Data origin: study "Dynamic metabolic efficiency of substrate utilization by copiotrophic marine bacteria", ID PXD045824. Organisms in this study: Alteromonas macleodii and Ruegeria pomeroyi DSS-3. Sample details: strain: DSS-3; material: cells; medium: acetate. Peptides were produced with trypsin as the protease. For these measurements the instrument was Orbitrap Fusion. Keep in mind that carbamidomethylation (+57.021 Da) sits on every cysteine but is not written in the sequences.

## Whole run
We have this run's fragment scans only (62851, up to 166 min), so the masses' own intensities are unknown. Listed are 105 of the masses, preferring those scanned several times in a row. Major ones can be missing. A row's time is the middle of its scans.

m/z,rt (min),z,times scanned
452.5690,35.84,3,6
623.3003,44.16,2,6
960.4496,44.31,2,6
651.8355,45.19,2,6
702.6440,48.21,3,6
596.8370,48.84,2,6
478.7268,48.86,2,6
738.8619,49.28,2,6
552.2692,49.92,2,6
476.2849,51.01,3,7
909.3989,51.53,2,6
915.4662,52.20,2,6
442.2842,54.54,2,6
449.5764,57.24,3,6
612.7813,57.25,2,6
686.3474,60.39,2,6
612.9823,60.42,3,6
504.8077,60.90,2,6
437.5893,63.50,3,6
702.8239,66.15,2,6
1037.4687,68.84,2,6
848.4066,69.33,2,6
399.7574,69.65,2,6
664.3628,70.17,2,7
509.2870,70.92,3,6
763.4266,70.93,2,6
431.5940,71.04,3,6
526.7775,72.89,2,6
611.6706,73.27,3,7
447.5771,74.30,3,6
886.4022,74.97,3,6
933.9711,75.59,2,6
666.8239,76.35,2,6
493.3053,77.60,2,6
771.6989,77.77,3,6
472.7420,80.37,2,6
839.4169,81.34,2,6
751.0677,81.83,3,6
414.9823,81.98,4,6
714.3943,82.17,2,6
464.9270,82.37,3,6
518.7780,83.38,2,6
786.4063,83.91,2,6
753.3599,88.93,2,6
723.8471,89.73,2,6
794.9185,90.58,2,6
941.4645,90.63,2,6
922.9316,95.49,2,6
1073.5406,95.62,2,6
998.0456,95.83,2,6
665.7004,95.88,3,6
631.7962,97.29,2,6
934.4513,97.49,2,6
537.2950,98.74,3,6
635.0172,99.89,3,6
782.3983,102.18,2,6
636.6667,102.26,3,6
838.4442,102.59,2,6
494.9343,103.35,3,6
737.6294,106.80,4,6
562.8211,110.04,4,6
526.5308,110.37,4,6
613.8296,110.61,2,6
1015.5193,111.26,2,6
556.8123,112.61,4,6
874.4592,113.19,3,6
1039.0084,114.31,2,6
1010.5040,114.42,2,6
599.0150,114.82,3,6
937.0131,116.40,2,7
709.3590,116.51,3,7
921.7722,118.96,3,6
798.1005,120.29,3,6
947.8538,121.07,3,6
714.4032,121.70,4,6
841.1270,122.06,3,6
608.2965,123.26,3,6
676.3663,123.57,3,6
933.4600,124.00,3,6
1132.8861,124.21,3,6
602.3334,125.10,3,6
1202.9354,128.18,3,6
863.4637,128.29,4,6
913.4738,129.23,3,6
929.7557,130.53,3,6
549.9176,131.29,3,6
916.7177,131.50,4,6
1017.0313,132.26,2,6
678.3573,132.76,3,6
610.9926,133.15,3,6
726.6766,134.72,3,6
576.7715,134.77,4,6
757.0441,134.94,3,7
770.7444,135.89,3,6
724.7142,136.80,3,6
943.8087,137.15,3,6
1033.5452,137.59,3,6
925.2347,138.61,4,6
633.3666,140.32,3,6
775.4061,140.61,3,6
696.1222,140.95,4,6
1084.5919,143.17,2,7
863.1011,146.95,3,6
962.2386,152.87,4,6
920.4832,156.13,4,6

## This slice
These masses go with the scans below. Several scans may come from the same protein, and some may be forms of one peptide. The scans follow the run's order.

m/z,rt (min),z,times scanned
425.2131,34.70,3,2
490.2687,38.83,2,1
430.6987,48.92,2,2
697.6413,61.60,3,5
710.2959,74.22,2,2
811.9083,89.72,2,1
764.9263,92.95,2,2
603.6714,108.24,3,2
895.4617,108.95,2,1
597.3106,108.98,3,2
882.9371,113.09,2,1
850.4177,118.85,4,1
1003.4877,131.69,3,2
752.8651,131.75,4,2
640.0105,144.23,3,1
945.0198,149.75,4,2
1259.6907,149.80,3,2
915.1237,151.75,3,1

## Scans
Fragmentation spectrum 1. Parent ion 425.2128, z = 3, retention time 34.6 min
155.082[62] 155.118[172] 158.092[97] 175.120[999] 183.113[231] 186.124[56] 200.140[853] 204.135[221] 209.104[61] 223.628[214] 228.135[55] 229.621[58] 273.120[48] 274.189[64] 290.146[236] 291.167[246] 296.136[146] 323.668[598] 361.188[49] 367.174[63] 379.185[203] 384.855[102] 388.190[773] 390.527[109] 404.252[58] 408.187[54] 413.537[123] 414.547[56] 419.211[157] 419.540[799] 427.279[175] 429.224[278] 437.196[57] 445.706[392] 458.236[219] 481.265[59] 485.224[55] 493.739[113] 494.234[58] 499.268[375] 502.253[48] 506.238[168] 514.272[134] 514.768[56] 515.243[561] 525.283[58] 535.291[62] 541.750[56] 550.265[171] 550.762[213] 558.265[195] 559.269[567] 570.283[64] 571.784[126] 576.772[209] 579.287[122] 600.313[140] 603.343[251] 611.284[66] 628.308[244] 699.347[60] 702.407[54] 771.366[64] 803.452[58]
Peptide candidates:
1. NIRDEAERDR - firm
Fragment annotation: y1 at 175.12, y2 at 290.15, y3^2+ at 223.63, y5^2+ at 323.67, y6^2+ at 388.19, y7^2+ at 445.71, b2 at 228.14, b4 at 499.27, b5 at 628.31, b6 at 699.35, b9^2+ at 550.27, y1-NH3 at 158.09, y2-NH3 at 273.12, y3-NH3 at 429.22, y4-NH3 at 558.27, y6-H2O^2+ at 379.19, y7-NH3^2+ at 437.20, y8-NH3^2+ at 515.24, y9-NH3^2+ at 571.78, b5-NH3 at 611.28, b9-NH3^2+ at 541.75, a2 at 200.14, a5 at 600.31, precursor-H2O^3+ at 419.21, precursor-NH3^3+ at 419.54, b9^2+ isotope at 550.76

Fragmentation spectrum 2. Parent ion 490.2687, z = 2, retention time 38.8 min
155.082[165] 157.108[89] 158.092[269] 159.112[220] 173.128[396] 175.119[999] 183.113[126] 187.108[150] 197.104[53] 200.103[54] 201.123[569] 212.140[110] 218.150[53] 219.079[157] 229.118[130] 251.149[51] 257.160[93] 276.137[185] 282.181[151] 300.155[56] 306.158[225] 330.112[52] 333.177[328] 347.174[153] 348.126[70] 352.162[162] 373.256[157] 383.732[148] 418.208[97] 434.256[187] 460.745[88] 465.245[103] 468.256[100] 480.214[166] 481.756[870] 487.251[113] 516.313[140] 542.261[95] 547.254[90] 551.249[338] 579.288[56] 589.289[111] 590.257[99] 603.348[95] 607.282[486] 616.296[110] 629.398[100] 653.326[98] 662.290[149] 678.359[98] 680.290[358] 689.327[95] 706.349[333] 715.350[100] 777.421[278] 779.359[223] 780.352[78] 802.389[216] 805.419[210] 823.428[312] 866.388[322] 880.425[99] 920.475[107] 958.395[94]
Peptide candidates:
1. RGYTEVVR - firm
Fragment annotation: y1 at 175.12, y3 at 373.26, y5 at 603.35, y7 at 823.43, b5 at 607.28, b6 at 706.35, b7 at 805.42, y1-H2O at 157.11, y1-NH3 at 158.09, y2-NH3 at 257.16, b2-NH3 at 197.10, b5-NH3 at 590.26, b6-NH3 at 689.33, a5 at 579.29, a6 at 678.36, a7 at 777.42, precursor-NH3^2+ at 481.76
Looks chimeric with: ISVEAM[Oxidation]KAD/2 at m/z 490.24, with b2 at 201.12, y3 at 333.18, y4 at 480.21, y5 at 551.25, y6 at 680.29, y7 at 779.36, y8 at 866.39

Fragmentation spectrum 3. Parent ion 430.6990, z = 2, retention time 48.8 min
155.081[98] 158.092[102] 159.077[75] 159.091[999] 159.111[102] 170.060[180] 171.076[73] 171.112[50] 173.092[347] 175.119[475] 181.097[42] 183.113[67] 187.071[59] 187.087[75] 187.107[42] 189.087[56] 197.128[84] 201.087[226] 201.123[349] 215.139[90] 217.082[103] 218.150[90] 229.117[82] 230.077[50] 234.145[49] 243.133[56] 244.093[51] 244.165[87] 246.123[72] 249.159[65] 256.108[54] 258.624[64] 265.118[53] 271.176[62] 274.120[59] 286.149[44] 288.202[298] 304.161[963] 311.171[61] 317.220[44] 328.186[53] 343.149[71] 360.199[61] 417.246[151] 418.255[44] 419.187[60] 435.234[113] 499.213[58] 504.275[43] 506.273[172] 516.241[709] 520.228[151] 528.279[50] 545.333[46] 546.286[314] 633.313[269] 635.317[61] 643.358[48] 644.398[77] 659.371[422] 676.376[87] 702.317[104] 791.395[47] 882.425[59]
Peptide candidates:
1. ASWPDER - firm
Fragment annotation: y1 at 175.12, y2 at 304.16, y3 at 419.19, y4 at 516.24, y4^2+ at 258.62, y5 at 702.32, b2 at 159.08, y1-NH3 at 158.09, y2-H2O at 286.15, y4-NH3 at 499.21, y5-NH3^2+ at 343.15, int(SW-CO) at 246.12, int(SW-H2O) at 256.11, int(SW) at 274.12, immonium W at 159.09

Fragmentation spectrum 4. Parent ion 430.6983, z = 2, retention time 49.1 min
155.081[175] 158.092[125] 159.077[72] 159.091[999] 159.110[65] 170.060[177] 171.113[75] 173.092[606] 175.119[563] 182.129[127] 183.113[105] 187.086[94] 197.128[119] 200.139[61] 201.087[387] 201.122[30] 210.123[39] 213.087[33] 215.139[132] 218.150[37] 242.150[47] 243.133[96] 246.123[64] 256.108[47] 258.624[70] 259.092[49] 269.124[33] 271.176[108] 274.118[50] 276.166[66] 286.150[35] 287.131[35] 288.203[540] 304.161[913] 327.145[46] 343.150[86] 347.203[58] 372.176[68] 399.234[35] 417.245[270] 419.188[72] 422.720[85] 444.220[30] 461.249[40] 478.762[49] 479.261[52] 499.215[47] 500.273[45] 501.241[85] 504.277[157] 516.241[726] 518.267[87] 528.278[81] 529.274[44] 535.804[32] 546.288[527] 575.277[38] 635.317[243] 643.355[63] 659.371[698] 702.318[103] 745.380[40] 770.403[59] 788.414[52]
The same precursor as scan 3 and at about the same time. The peaks in common include scan 3's b2, y1, y2, y3, y4, y4^2+ and y5.
Peptide candidates:
1. ASWPDER - firm
Fragment annotation: y1 at 175.12, y2 at 304.16, y3 at 419.19, y4 at 516.24, y4^2+ at 258.62, y5 at 702.32, b2 at 159.08, y1-NH3 at 158.09, y2-H2O at 286.15, y2-NH3 at 287.13, y4-NH3 at 499.22, y5-NH3^2+ at 343.15, b3-H2O at 327.15, immonium W at 159.09
Looks chimeric with: IGAIKDRDEVVGNATR/4 at m/z 429.24, with b2 at 171.11, b3 at 242.15, y2 at 276.17, y3 at 347.20, y4 at 461.25, y5 at 518.27

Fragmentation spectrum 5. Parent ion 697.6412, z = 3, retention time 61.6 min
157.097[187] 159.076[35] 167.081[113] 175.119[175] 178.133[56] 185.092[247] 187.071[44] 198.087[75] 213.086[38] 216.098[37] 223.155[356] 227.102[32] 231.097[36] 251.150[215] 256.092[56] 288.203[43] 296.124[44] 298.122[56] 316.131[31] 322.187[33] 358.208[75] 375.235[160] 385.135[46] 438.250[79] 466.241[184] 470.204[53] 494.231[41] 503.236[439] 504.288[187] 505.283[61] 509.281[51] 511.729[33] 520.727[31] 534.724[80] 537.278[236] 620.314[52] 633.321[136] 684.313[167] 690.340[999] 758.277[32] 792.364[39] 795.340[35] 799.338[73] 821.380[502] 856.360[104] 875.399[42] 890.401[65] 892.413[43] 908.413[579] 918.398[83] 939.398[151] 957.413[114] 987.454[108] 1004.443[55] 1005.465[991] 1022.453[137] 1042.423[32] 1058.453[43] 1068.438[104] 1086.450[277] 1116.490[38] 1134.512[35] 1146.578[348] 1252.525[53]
Peptide candidates: none found

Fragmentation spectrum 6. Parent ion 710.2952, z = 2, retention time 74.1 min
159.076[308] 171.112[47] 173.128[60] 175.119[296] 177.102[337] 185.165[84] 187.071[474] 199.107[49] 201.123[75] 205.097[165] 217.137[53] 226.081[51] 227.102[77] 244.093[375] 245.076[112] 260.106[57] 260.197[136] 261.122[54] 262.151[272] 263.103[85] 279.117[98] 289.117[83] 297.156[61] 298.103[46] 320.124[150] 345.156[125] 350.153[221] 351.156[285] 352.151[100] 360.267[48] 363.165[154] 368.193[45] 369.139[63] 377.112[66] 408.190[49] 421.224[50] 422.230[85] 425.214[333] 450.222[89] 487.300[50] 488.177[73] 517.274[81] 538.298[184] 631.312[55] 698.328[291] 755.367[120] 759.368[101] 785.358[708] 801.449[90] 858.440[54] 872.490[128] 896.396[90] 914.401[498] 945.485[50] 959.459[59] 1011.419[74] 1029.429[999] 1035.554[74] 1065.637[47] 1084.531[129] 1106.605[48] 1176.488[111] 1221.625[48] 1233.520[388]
Peptide candidates:
1. GEGFDESCLYSR - firm
Fragment annotation: y1 at 175.12, y2 at 262.15, y3 at 425.21, y4 at 538.30, y5 at 698.33, y6 at 785.36, y7 at 914.40, y8 at 1029.43, y9 at 1176.49, y10 at 1233.52, b2 at 187.07, b3 at 244.09, y3-NH3 at 408.19, y7-H2O at 896.40, y8-H2O at 1011.42, b3-H2O at 226.08, b5-H2O at 488.18, a2 at 159.08, int(GF-CO) at 177.10, int(GF) at 205.10, int(DE) at 245.08, int(FD) at 263.10, int(GFD) at 320.12, int(ESC) at 377.11

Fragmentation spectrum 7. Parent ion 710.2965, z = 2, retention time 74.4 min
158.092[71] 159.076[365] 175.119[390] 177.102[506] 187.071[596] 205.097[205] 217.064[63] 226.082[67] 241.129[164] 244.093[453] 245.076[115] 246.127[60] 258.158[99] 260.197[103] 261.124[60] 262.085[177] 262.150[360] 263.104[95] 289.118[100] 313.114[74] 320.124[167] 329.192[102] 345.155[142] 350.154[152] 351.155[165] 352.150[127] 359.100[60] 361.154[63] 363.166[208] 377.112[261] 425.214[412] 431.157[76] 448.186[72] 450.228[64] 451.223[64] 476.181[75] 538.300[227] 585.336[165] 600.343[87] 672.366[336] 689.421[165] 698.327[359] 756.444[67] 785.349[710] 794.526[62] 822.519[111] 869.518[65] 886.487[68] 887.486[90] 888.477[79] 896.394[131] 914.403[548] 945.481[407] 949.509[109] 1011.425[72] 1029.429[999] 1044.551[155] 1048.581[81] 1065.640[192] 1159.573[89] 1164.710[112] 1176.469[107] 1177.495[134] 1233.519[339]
Same precursor as scan 6 and at about the same time. Shared peaks include that scan's y1, y2, y3, y4, y5, y7, y8 and y10.
Peptide candidates:
1. GEGFDESCLYSR - firm
Fragment annotation: y1 at 175.12, y2 at 262.15, y3 at 425.21, y4 at 538.30, y5 at 698.33, y7 at 914.40, y8 at 1029.43, y10 at 1233.52, b2 at 187.07, b3 at 244.09, y1-NH3 at 158.09, y7-H2O at 896.39, y8-H2O at 1011.43, b3-H2O at 226.08, a2 at 159.08, int(GF-CO) at 177.10, int(GF) at 205.10, int(DE) at 245.08, int(FD) at 263.10, int(GFD) at 320.12, int(SCL) at 361.15
Looks chimeric with: M[Oxidation]NDVCISPEALR/2 at m/z 710.83, with b2 at 262.09, b3 at 377.11, b4 at 476.18, y5 at 585.34, y6 at 672.37, y8 at 945.48, y9 at 1044.55, y10 at 1159.57

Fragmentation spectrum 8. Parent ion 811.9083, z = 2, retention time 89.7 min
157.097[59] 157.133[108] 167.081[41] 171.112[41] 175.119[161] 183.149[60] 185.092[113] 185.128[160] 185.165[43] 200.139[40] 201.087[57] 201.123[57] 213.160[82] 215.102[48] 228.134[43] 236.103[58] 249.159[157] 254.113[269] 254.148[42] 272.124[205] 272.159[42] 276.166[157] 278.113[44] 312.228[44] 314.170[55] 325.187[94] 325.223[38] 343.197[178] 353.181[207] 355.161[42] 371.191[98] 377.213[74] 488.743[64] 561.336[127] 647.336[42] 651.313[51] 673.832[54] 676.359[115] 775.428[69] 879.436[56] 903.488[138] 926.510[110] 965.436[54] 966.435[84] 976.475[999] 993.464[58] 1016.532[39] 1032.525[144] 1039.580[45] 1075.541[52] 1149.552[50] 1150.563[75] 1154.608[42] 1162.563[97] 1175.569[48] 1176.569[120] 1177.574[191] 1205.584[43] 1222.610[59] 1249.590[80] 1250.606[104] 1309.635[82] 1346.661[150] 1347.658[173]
Peptide candidates:
1. LYPSSVPMTEELTR - firm
Fragment annotation: y1 at 175.12, y2 at 276.17, y8^2+ at 488.74, y9 at 1075.54, y10 at 1162.56, y11 at 1249.59, y12 at 1346.66, y12^2+ at 673.83, b6 at 647.34, b9 at 976.48, b12 at 1347.66, a2 at 249.16, int(PSS-H2O) at 254.11, int(PSS) at 272.12, int(PSSV) at 371.19

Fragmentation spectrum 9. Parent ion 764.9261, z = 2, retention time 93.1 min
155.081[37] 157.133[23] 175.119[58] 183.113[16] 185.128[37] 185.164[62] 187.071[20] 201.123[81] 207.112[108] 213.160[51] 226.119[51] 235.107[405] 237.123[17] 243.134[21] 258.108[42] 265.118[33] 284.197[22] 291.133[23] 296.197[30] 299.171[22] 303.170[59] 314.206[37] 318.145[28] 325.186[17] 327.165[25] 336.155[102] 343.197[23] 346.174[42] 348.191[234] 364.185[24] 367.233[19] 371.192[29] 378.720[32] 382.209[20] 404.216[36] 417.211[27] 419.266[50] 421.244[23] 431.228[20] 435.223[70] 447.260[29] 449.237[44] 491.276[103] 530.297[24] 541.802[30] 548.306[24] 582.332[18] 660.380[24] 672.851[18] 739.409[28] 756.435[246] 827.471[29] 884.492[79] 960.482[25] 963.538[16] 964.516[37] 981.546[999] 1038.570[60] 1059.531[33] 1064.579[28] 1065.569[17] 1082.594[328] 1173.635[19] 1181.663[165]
Peptide candidates:
1. YAIVTPGAPGLNLSR - firm
Fragment annotation: y1 at 175.12, y7 at 756.44, y7^2+ at 378.72, y8 at 827.47, y9 at 884.49, y10 at 981.55, y10^2+ at 491.28, y11 at 1082.59, y11^2+ at 541.80, y12 at 1181.66, b2 at 235.11, b3 at 348.19, b4 at 447.26, b5 at 548.31, y7-NH3 at 739.41, y10-H2O at 963.54, y10-NH3 at 964.52, y11-H2O at 1064.58, y11-NH3 at 1065.57, y12-H2O^2+ at 582.33, b5-H2O at 530.30, a2 at 207.11, a4 at 419.27, int(PG) at 155.08, int(AI-CO) at 157.13, int(VT-H2O) at 183.11, int(AI) at 185.13, int(IV-CO) at 185.16, int(VT) at 201.12, int(IV) at 213.16, int(PGA) at 226.12, int(AIV) at 284.20, int(IVT-H2O) at 296.20, int(IVT) at 314.21, int(TPGA) at 327.17, int(PGLN) at 382.21

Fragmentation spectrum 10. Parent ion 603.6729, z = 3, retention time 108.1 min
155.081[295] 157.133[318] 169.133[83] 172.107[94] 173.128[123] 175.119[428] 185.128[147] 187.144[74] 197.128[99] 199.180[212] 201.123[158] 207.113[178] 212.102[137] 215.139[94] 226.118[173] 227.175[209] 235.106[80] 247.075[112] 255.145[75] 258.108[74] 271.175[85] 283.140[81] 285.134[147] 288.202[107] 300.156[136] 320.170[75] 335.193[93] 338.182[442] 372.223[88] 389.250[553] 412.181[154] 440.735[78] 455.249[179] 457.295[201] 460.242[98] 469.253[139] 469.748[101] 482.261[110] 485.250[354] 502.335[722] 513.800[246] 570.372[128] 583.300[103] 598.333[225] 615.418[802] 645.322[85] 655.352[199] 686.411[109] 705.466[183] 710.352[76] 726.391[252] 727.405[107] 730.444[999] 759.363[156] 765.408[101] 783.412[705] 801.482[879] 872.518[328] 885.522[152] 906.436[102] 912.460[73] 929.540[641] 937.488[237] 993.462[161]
Peptide candidates:
1. TVHFIGAGPGAADLLTLR - firm
Fragment annotation: y1 at 175.12, y2 at 288.20, y3 at 389.25, y4 at 502.34, y5 at 615.42, y6 at 730.44, y7 at 801.48, y8 at 872.52, y9 at 929.54, y10^2+ at 513.80, b2 at 201.12, b3 at 338.18, b4 at 485.25, b5 at 598.33, b6 at 655.35, b7 at 726.39, b8 at 783.41, b9^2+ at 440.74, b10 at 937.49, y2-NH3 at 271.18, y3-NH3 at 372.22, y15-H2O^2+ at 727.41, b3-H2O at 320.17, b8-H2O at 765.41, b10-H2O^2+ at 460.24, a2 at 173.13, int(GP) at 155.08, int(LT-CO) at 187.14, int(LT-H2O) at 197.13, int(LL-CO) at 199.18, int(GPG) at 212.10, int(LT) at 215.14, int(AGP) at 226.12, int(LL) at 227.18, int(AAD) at 258.11, int(GAGP) at 283.14, int(HF) at 285.13, int(ADL) at 300.16, int(PGAAD) at 412.18

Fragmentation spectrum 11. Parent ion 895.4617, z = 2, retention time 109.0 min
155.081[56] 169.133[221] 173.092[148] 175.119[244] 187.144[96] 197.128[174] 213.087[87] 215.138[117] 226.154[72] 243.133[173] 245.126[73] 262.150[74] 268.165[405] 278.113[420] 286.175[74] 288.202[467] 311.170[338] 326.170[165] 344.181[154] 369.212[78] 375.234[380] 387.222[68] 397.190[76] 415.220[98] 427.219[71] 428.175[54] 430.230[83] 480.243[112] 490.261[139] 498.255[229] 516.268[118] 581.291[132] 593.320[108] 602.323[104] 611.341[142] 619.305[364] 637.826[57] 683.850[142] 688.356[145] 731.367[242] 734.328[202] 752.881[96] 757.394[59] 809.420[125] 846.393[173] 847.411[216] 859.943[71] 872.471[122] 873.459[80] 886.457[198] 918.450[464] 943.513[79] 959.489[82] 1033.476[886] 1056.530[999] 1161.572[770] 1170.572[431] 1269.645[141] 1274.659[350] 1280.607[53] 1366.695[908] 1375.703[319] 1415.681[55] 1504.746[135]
Peptide candidates:
1. ATLETLKDALDEDISR - firm
Fragment annotation: y1 at 175.12, y2 at 262.15, y3 at 375.23, y4 at 490.26, y5 at 619.31, y6 at 734.33, y7 at 847.41, y8 at 918.45, y9 at 1033.48, y10 at 1161.57, y10^2+ at 581.29, y11 at 1274.66, y11^2+ at 637.83, y12 at 1375.70, y12^2+ at 688.36, y13 at 1504.75, y13^2+ at 752.88, y14^2+ at 809.42, y15^2+ at 859.94, b2 at 173.09, b3 at 286.18, b4 at 415.22, b5 at 516.27, b8 at 872.47, b9 at 943.51, b13 at 1415.68, y2-NH3 at 245.13, b2-H2O at 155.08, b3-H2O at 268.17, b5-H2O at 498.26, b6-H2O at 611.34, a4 at 387.22, precursor-H2O^2+ at 886.46, int(TL-CO) at 187.14, int(TL-H2O) at 197.13, int(TL) at 215.14, int(LE) at 243.13, int(TLE-H2O) at 326.17, int(TLE) at 344.18
Looks chimeric with: GGYFPVNPIDEAQDLR/2 at m/z 895.94, with b3 at 278.11, y2 at 288.20, y5 at 602.32, y6 at 731.37, y7 at 846.39, y9 at 1056.53, y10 at 1170.57, y11 at 1269.65, y12 at 1366.70

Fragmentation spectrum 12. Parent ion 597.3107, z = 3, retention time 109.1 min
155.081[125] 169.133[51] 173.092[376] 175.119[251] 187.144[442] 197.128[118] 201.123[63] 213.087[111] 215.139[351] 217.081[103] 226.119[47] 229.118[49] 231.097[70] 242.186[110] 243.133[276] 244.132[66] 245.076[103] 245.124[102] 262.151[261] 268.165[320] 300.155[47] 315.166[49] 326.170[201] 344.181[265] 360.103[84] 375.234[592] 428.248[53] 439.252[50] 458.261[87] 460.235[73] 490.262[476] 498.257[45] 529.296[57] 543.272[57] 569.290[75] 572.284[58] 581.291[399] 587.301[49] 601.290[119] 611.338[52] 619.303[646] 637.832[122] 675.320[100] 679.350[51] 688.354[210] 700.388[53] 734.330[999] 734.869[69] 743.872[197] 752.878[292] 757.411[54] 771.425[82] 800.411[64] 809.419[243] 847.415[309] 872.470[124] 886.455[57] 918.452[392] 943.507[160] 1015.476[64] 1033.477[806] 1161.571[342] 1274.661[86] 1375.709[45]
Same neutral mass as scan 11, at another charge and at about the same time. The peaks in common include scan 11's y10, y10^2+, y11, y11^2+, y12, y12^2+, y13^2+ and y14^2+.
Peptide candidates:
1. ATLETLKDALDEDISR - firm
Fragment annotation: y1 at 175.12, y2 at 262.15, y3 at 375.23, y4 at 490.26, y5 at 619.30, y6 at 734.33, y7 at 847.42, y8 at 918.45, y9 at 1033.48, y10 at 1161.57, y10^2+ at 581.29, y11 at 1274.66, y11^2+ at 637.83, y12 at 1375.71, y12^2+ at 688.35, y13^2+ at 752.88, y14^2+ at 809.42, b2 at 173.09, b8 at 872.47, b9 at 943.51, y2-NH3 at 245.12, y5-H2O at 601.29, y9-H2O at 1015.48, y10-H2O^2+ at 572.28, y12-H2O^2+ at 679.35, y13-H2O^2+ at 743.87, y14-H2O^2+ at 800.41, b2-H2O at 155.08, b3-H2O at 268.17, b5-H2O at 498.26, b6-H2O at 611.34, int(TL-CO) at 187.14, int(TL-H2O) at 197.13, int(IS) at 201.12, int(ET-H2O) at 213.09, int(TL) at 215.14, int(DE-CO) at 217.08, int(LD) at 229.12, int(ET) at 231.10, int(LK) at 242.19, int(LE) at 243.13, int(DE) at 245.08, int(DAL) at 300.16, int(KDA) at 315.17, int(TLE-H2O) at 326.17, int(TLE) at 344.18, int(DED) at 360.10, int(LKDA) at 428.25, int(TLKD) at 458.26

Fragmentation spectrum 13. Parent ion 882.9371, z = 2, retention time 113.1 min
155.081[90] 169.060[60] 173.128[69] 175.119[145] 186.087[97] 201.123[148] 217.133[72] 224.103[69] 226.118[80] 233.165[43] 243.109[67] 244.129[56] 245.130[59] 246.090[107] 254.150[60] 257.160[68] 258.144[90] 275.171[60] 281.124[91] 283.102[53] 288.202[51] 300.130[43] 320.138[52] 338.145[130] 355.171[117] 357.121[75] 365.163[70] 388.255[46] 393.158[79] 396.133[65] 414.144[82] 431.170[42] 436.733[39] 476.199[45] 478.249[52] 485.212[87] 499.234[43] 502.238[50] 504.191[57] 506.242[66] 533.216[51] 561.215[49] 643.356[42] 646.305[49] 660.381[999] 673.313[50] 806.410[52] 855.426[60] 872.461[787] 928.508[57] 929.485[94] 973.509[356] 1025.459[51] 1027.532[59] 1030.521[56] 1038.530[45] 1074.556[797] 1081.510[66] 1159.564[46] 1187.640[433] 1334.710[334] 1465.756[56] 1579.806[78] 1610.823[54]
Peptide candidates:
1. GQGGMFLTTPDGPAFLR - firm
Fragment annotation: y1 at 175.12, y2 at 288.20, y6 at 660.38, y8 at 872.46, y8^2+ at 436.73, y9 at 973.51, y10 at 1074.56, y11 at 1187.64, y12 at 1334.71, y13 at 1465.76, b2 at 186.09, b3 at 243.11, b4 at 300.13, b5 at 431.17, y6-NH3 at 643.36, y9-H2O^2+ at 478.25, b2-NH3 at 169.06, b4-NH3 at 283.10, b5-NH3 at 414.14, b6-NH3 at 561.22, b7-H2O at 673.31, int(GP) at 155.08, int(GPA) at 226.12, int(GGM) at 246.09, int(GGMF) at 393.16

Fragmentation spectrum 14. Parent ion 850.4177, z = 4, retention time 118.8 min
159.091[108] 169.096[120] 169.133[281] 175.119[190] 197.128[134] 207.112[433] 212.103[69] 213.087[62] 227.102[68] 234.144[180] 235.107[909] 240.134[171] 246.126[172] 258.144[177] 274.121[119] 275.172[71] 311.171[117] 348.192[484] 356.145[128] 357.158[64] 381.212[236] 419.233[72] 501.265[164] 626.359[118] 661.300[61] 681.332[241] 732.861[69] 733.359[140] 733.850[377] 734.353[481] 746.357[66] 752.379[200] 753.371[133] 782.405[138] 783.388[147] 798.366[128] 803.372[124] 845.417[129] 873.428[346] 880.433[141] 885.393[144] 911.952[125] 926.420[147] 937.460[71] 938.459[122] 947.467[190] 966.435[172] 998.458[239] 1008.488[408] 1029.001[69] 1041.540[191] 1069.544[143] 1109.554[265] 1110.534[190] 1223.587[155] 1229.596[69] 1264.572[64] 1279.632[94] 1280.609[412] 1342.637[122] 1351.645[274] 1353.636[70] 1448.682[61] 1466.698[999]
Peptide candidates:
1. GRDIIASCPVCLYAGSLVPEEILSHCPEGAK - firm
Fragment annotation: y3 at 275.17, y5 at 501.27, y6 at 661.30, y7 at 798.37, y8 at 885.39, y9 at 998.46, y13 at 1466.70, y13^2+ at 733.85, y14^2+ at 783.39, y17^2+ at 911.95, y18^2+ at 947.47, y19^2+ at 1029.00, b6 at 626.36, b8 at 873.43, b10 at 1069.54, b11 at 1229.60, b12 at 1342.64, b13^2+ at 753.37, y3-NH3 at 258.14, y11-NH3 at 1223.59, y12-H2O at 1351.65, y13-H2O at 1448.68, y18-H2O^2+ at 938.46, b7-H2O^2+ at 348.19, int(PEE) at 356.15, int(CPV) at 357.16, y13^2+ isotope at 734.35

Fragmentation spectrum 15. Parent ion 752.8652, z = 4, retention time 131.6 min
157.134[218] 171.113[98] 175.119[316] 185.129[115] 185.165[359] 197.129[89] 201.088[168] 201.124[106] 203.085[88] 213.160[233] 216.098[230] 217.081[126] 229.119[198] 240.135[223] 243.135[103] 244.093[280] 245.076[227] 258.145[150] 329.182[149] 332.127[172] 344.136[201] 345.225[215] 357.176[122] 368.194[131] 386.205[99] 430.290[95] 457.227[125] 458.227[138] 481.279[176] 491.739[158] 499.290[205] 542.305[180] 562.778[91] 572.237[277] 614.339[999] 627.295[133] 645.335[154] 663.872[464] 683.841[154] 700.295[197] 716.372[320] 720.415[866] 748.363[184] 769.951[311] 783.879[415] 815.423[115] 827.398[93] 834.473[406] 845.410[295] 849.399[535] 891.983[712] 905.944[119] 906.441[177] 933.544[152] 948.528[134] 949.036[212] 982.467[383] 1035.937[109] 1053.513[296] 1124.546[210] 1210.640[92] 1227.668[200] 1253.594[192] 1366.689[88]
Peptide candidates:
1. IVNTAPMDLDQIMAEIEAAHEAGQDVAR - firm
Fragment annotation: y1 at 175.12, y3 at 345.23, y6 at 645.34, y7 at 716.37, y8 at 845.41, y9 at 982.47, y9^2+ at 491.74, y10 at 1053.51, y11 at 1124.55, y11^2+ at 562.78, y12 at 1253.59, y12^2+ at 627.30, y13 at 1366.69, y13^2+ at 683.84, y14^2+ at 748.36, y15^2+ at 783.88, y16^2+ at 849.40, y17^2+ at 905.94, b2 at 213.16, b5 at 499.29, y8-H2O at 827.40, b5-H2O at 481.28, a2 at 185.17, int(MAE) at 332.13, int(LDQ) at 357.18, int(VNTA) at 386.21, int(PMDLD) at 572.24, int(PMDLDQ) at 700.30, y17^2+ isotope at 906.44
Looks chimeric with: ASVAENGLEDQIDEVLVPTEEVIEVRR/4 at m/z 753.14, with b3 at 258.15, b4 at 329.18, y3 at 430.29, b5 at 458.23, y10 at 1227.67

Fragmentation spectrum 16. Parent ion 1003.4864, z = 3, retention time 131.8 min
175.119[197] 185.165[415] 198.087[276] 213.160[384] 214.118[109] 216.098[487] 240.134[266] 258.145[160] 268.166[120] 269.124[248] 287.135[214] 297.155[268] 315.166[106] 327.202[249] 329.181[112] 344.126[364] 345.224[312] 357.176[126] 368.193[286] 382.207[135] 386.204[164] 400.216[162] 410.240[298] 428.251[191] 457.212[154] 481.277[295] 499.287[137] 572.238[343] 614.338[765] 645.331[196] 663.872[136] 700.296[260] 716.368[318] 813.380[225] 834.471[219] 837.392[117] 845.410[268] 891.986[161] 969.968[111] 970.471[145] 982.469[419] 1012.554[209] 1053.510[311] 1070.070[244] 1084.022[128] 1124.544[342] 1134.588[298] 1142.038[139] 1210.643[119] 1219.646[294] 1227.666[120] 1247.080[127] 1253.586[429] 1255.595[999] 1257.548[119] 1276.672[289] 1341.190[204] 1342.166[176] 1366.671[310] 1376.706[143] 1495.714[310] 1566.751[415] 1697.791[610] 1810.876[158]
The same neutral mass as scan 15, in a different charge state and at about the same time. Shared peaks include that scan's y6, y7, y8, y9, y10, y11, y12 and y13.
Peptide candidates:
1. IVNTAPMDLDQIMAEIEAAHEAGQDVAR - firm
Fragment annotation: y1 at 175.12, y3 at 345.22, y6 at 645.33, y7 at 716.37, y8 at 845.41, y9 at 982.47, y10 at 1053.51, y11 at 1124.54, y12 at 1253.59, y13 at 1366.67, y14 at 1495.71, y15 at 1566.75, y16 at 1697.79, y17 at 1810.88, y18^2+ at 969.97, y20^2+ at 1084.02, y23^2+ at 1255.60, b2 at 213.16, b3 at 327.20, b4 at 428.25, b5 at 499.29, y23-NH3^2+ at 1247.08, b4-H2O at 410.24, b5-H2O at 481.28, a2 at 185.17, int(NT-H2O) at 198.09, int(VN) at 214.12, int(NT) at 216.10, int(NTA-H2O) at 269.12, int(NTA) at 287.14, int(VNT-H2O) at 297.16, int(VNT) at 315.17, int(PMD) at 344.13, int(LDQ) at 357.18, int(VNTA) at 386.20, int(PMDL) at 457.21, int(PMDLD) at 572.24, int(PMDLDQ) at 700.30, y18^2+ isotope at 970.47

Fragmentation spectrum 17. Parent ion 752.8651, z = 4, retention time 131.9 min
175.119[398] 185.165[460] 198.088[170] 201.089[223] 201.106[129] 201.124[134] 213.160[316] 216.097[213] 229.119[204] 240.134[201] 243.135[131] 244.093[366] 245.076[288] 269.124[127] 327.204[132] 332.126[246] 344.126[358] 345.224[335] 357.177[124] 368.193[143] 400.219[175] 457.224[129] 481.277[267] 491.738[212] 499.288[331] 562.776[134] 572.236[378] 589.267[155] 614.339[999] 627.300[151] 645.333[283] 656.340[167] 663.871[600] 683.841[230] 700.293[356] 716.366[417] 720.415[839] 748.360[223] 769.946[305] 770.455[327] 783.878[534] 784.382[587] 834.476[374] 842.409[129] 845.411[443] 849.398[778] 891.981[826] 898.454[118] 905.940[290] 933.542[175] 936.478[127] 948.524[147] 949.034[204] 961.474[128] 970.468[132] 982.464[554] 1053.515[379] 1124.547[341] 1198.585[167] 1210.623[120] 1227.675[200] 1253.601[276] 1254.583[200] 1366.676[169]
The same precursor as scan 15 and at about the same time. Shared peaks include scan 15's y12, y12^2+, y13, y13^2+, y14^2+, y15^2+, y16^2+ and y17^2+.
Peptide candidates:
1. IVNTAPMDLDQIMAEIEAAHEAGQDVAR - firm
Fragment annotation: y1 at 175.12, y3 at 345.22, y6 at 645.33, y7 at 716.37, y8 at 845.41, y9 at 982.46, y9^2+ at 491.74, y10 at 1053.52, y11 at 1124.55, y11^2+ at 562.78, y12 at 1253.60, y12^2+ at 627.30, y13 at 1366.68, y13^2+ at 683.84, y14^2+ at 748.36, y15^2+ at 783.88, y16^2+ at 849.40, y17^2+ at 905.94, b2 at 213.16, b3 at 327.20, b5 at 499.29, b8 at 842.41, b11 at 1198.59, b5-H2O at 481.28, a2 at 185.17, int(NT-H2O) at 198.09, int(AE) at 201.09, int(DL-CO) at 201.12, int(NT) at 216.10, int(DL) at 229.12, int(EI) at 243.14, int(DQ) at 244.09, int(MAE) at 332.13, int(PMD) at 344.13, int(LDQ) at 357.18, int(PMDLD) at 572.24, int(PMDLDQ) at 700.29, y15^2+ isotope at 784.38

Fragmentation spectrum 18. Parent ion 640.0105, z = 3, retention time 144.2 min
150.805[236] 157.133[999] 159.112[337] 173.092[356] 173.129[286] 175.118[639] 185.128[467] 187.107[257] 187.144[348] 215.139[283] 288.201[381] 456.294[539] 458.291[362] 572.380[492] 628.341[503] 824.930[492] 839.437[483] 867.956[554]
Peptide candidates: not identified

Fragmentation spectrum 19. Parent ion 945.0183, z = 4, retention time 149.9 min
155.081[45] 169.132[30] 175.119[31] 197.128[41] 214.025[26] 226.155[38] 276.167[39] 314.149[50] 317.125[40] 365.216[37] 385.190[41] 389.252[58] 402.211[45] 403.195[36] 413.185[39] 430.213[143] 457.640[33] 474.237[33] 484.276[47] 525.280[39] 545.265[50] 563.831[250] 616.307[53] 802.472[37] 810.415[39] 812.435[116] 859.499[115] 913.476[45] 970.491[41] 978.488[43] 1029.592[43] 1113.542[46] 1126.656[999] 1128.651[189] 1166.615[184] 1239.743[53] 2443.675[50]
Peptide candidates:
1. QMGIPVSVTPGVPSFAAAAAALGTELTLPGLGQSVVLTR - good
Fragment annotation: y1 at 175.12, y2 at 276.17, y3 at 389.25, y7 at 802.47, y8 at 859.50, y10 at 1029.59, y11 at 1126.66, y11^2+ at 563.83, y12 at 1239.74, b3 at 317.13, b4 at 430.21, b8 at 812.44, b9 at 913.48, b12 at 1166.62, b4-NH3 at 413.19, int(PG) at 155.08, int(PV-CO) at 169.13, int(PV) at 197.13, int(PSFA) at 403.20, int(PSFAA) at 474.24, int(PVSVT) at 484.28

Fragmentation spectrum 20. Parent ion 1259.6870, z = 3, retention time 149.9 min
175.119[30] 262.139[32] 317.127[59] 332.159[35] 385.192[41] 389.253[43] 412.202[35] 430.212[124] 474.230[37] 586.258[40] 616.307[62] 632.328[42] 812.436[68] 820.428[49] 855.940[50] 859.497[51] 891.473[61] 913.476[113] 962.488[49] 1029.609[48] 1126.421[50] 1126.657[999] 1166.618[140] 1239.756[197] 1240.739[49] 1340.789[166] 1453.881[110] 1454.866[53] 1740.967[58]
The same neutral mass as scan 19, at another charge and at about the same time. Recurring here: that scan's b9, b12, y1, y3, y8, y10, y11 and y12.
Peptide candidates:
1. QMGIPVSVTPGVPSFAAAAAALGTELTLPGLGQSVVLTR - good
Fragment annotation: y1 at 175.12, y3 at 389.25, y8 at 859.50, y10 at 1029.61, y11 at 1126.66, y12 at 1239.76, y13 at 1340.79, y14 at 1453.88, y17 at 1740.97, b3 at 317.13, b4 at 430.21, b8 at 812.44, b9 at 913.48, b12 at 1166.62, b4-H2O at 412.20, int(PSF) at 332.16

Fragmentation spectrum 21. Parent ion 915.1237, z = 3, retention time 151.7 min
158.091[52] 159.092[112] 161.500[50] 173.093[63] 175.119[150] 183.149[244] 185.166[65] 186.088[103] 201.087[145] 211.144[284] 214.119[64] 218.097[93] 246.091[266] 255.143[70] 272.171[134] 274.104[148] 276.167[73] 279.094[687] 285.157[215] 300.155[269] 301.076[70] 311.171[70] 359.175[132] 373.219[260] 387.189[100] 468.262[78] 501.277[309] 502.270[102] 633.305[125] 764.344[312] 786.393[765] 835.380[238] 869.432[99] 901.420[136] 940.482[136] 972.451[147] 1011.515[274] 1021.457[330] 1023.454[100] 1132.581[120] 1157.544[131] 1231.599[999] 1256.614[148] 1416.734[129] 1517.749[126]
Peptide candidates: no confident match
Several fragments fit a peptide of similar m/z: VGGAADVDALAAITGDLPIWAMMETPR/3 at m/z 914.46, with y1 at 175.12, b3 at 214.12, y2 at 272.17, b4 at 285.16, y3 at 373.22, y5 at 633.31, y6 at 764.34, y7 at 835.38, b10 at 869.43, b12 at 1011.52, y8 at 1021.46, y10 at 1231.60

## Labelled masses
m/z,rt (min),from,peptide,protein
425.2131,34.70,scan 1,NIRDEAERDR,"Ribonuclease, Rne/Rng family (Q5LLE8)"
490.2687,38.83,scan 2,RGYTEVVR,ErfK/YbiS/YcfS/YnhG family protein (Q5LRC4)
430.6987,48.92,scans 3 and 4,ASWPDER,cobM
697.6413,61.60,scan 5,not assigned,-
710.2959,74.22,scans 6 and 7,GEGFDESCLYSR,cobM
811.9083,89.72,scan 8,LYPSSVPMTEELTR,ErfK/YbiS/YcfS/YnhG family protein (Q5LRC4)
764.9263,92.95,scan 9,YAIVTPGAPGLNLSR,"Ribonuclease, Rne/Rng family (Q5LLE8)"
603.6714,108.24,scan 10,TVHFIGAGPGAADLLTLR,cobM
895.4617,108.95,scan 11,ATLETLKDALDEDISR,cobM
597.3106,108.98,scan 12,ATLETLKDALDEDISR,cobM
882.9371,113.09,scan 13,GQGGMFLTTPDGPAFLR,"Ribonuclease, Rne/Rng family (Q5LLE8)"
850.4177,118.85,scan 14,GRDIIASCPVCLYAGSLVPEEILSHCPEGAK,cobM
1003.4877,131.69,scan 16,IVNTAPMDLDQIMAEIEAAHEAGQDVAR,cobM
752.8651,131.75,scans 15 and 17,IVNTAPMDLDQIMAEIEAAHEAGQDVAR,cobM
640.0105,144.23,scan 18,not assigned,-
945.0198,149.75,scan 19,QMGIPVSVTPGVPSFAAAAAALGTELTLPGLGQSVVLTR,cobM
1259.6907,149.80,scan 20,QMGIPVSVTPGVPSFAAAAAALGTELTLPGLGQSVVLTR,cobM
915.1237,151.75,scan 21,not assigned,-

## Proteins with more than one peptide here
- Scans 1, 9 and 13: 3 peptides of Ribonuclease, Rne/Rng family (SPOA0079, Q5LLE8). These scans cover residues 51-67 and 104-128 of its 340 residues.
- Scans 2 and 8: 2 peptides of ErfK/YbiS/YcfS/YnhG family protein (SPO2205, Q5LRC4). These scans cover residues 107-128 of its 216 residues.
- Scans 3, 4, 6, 7, 10, 11, 12, 14, 15, 16, 17, 19 and 20: 7 peptides of Precorrin-4 C11-methyltransferase (cobM, Q5LPH7). These scans cover residues 2-78, 99-137, 193-199, 203-218 and 230-241 of its 264 residues.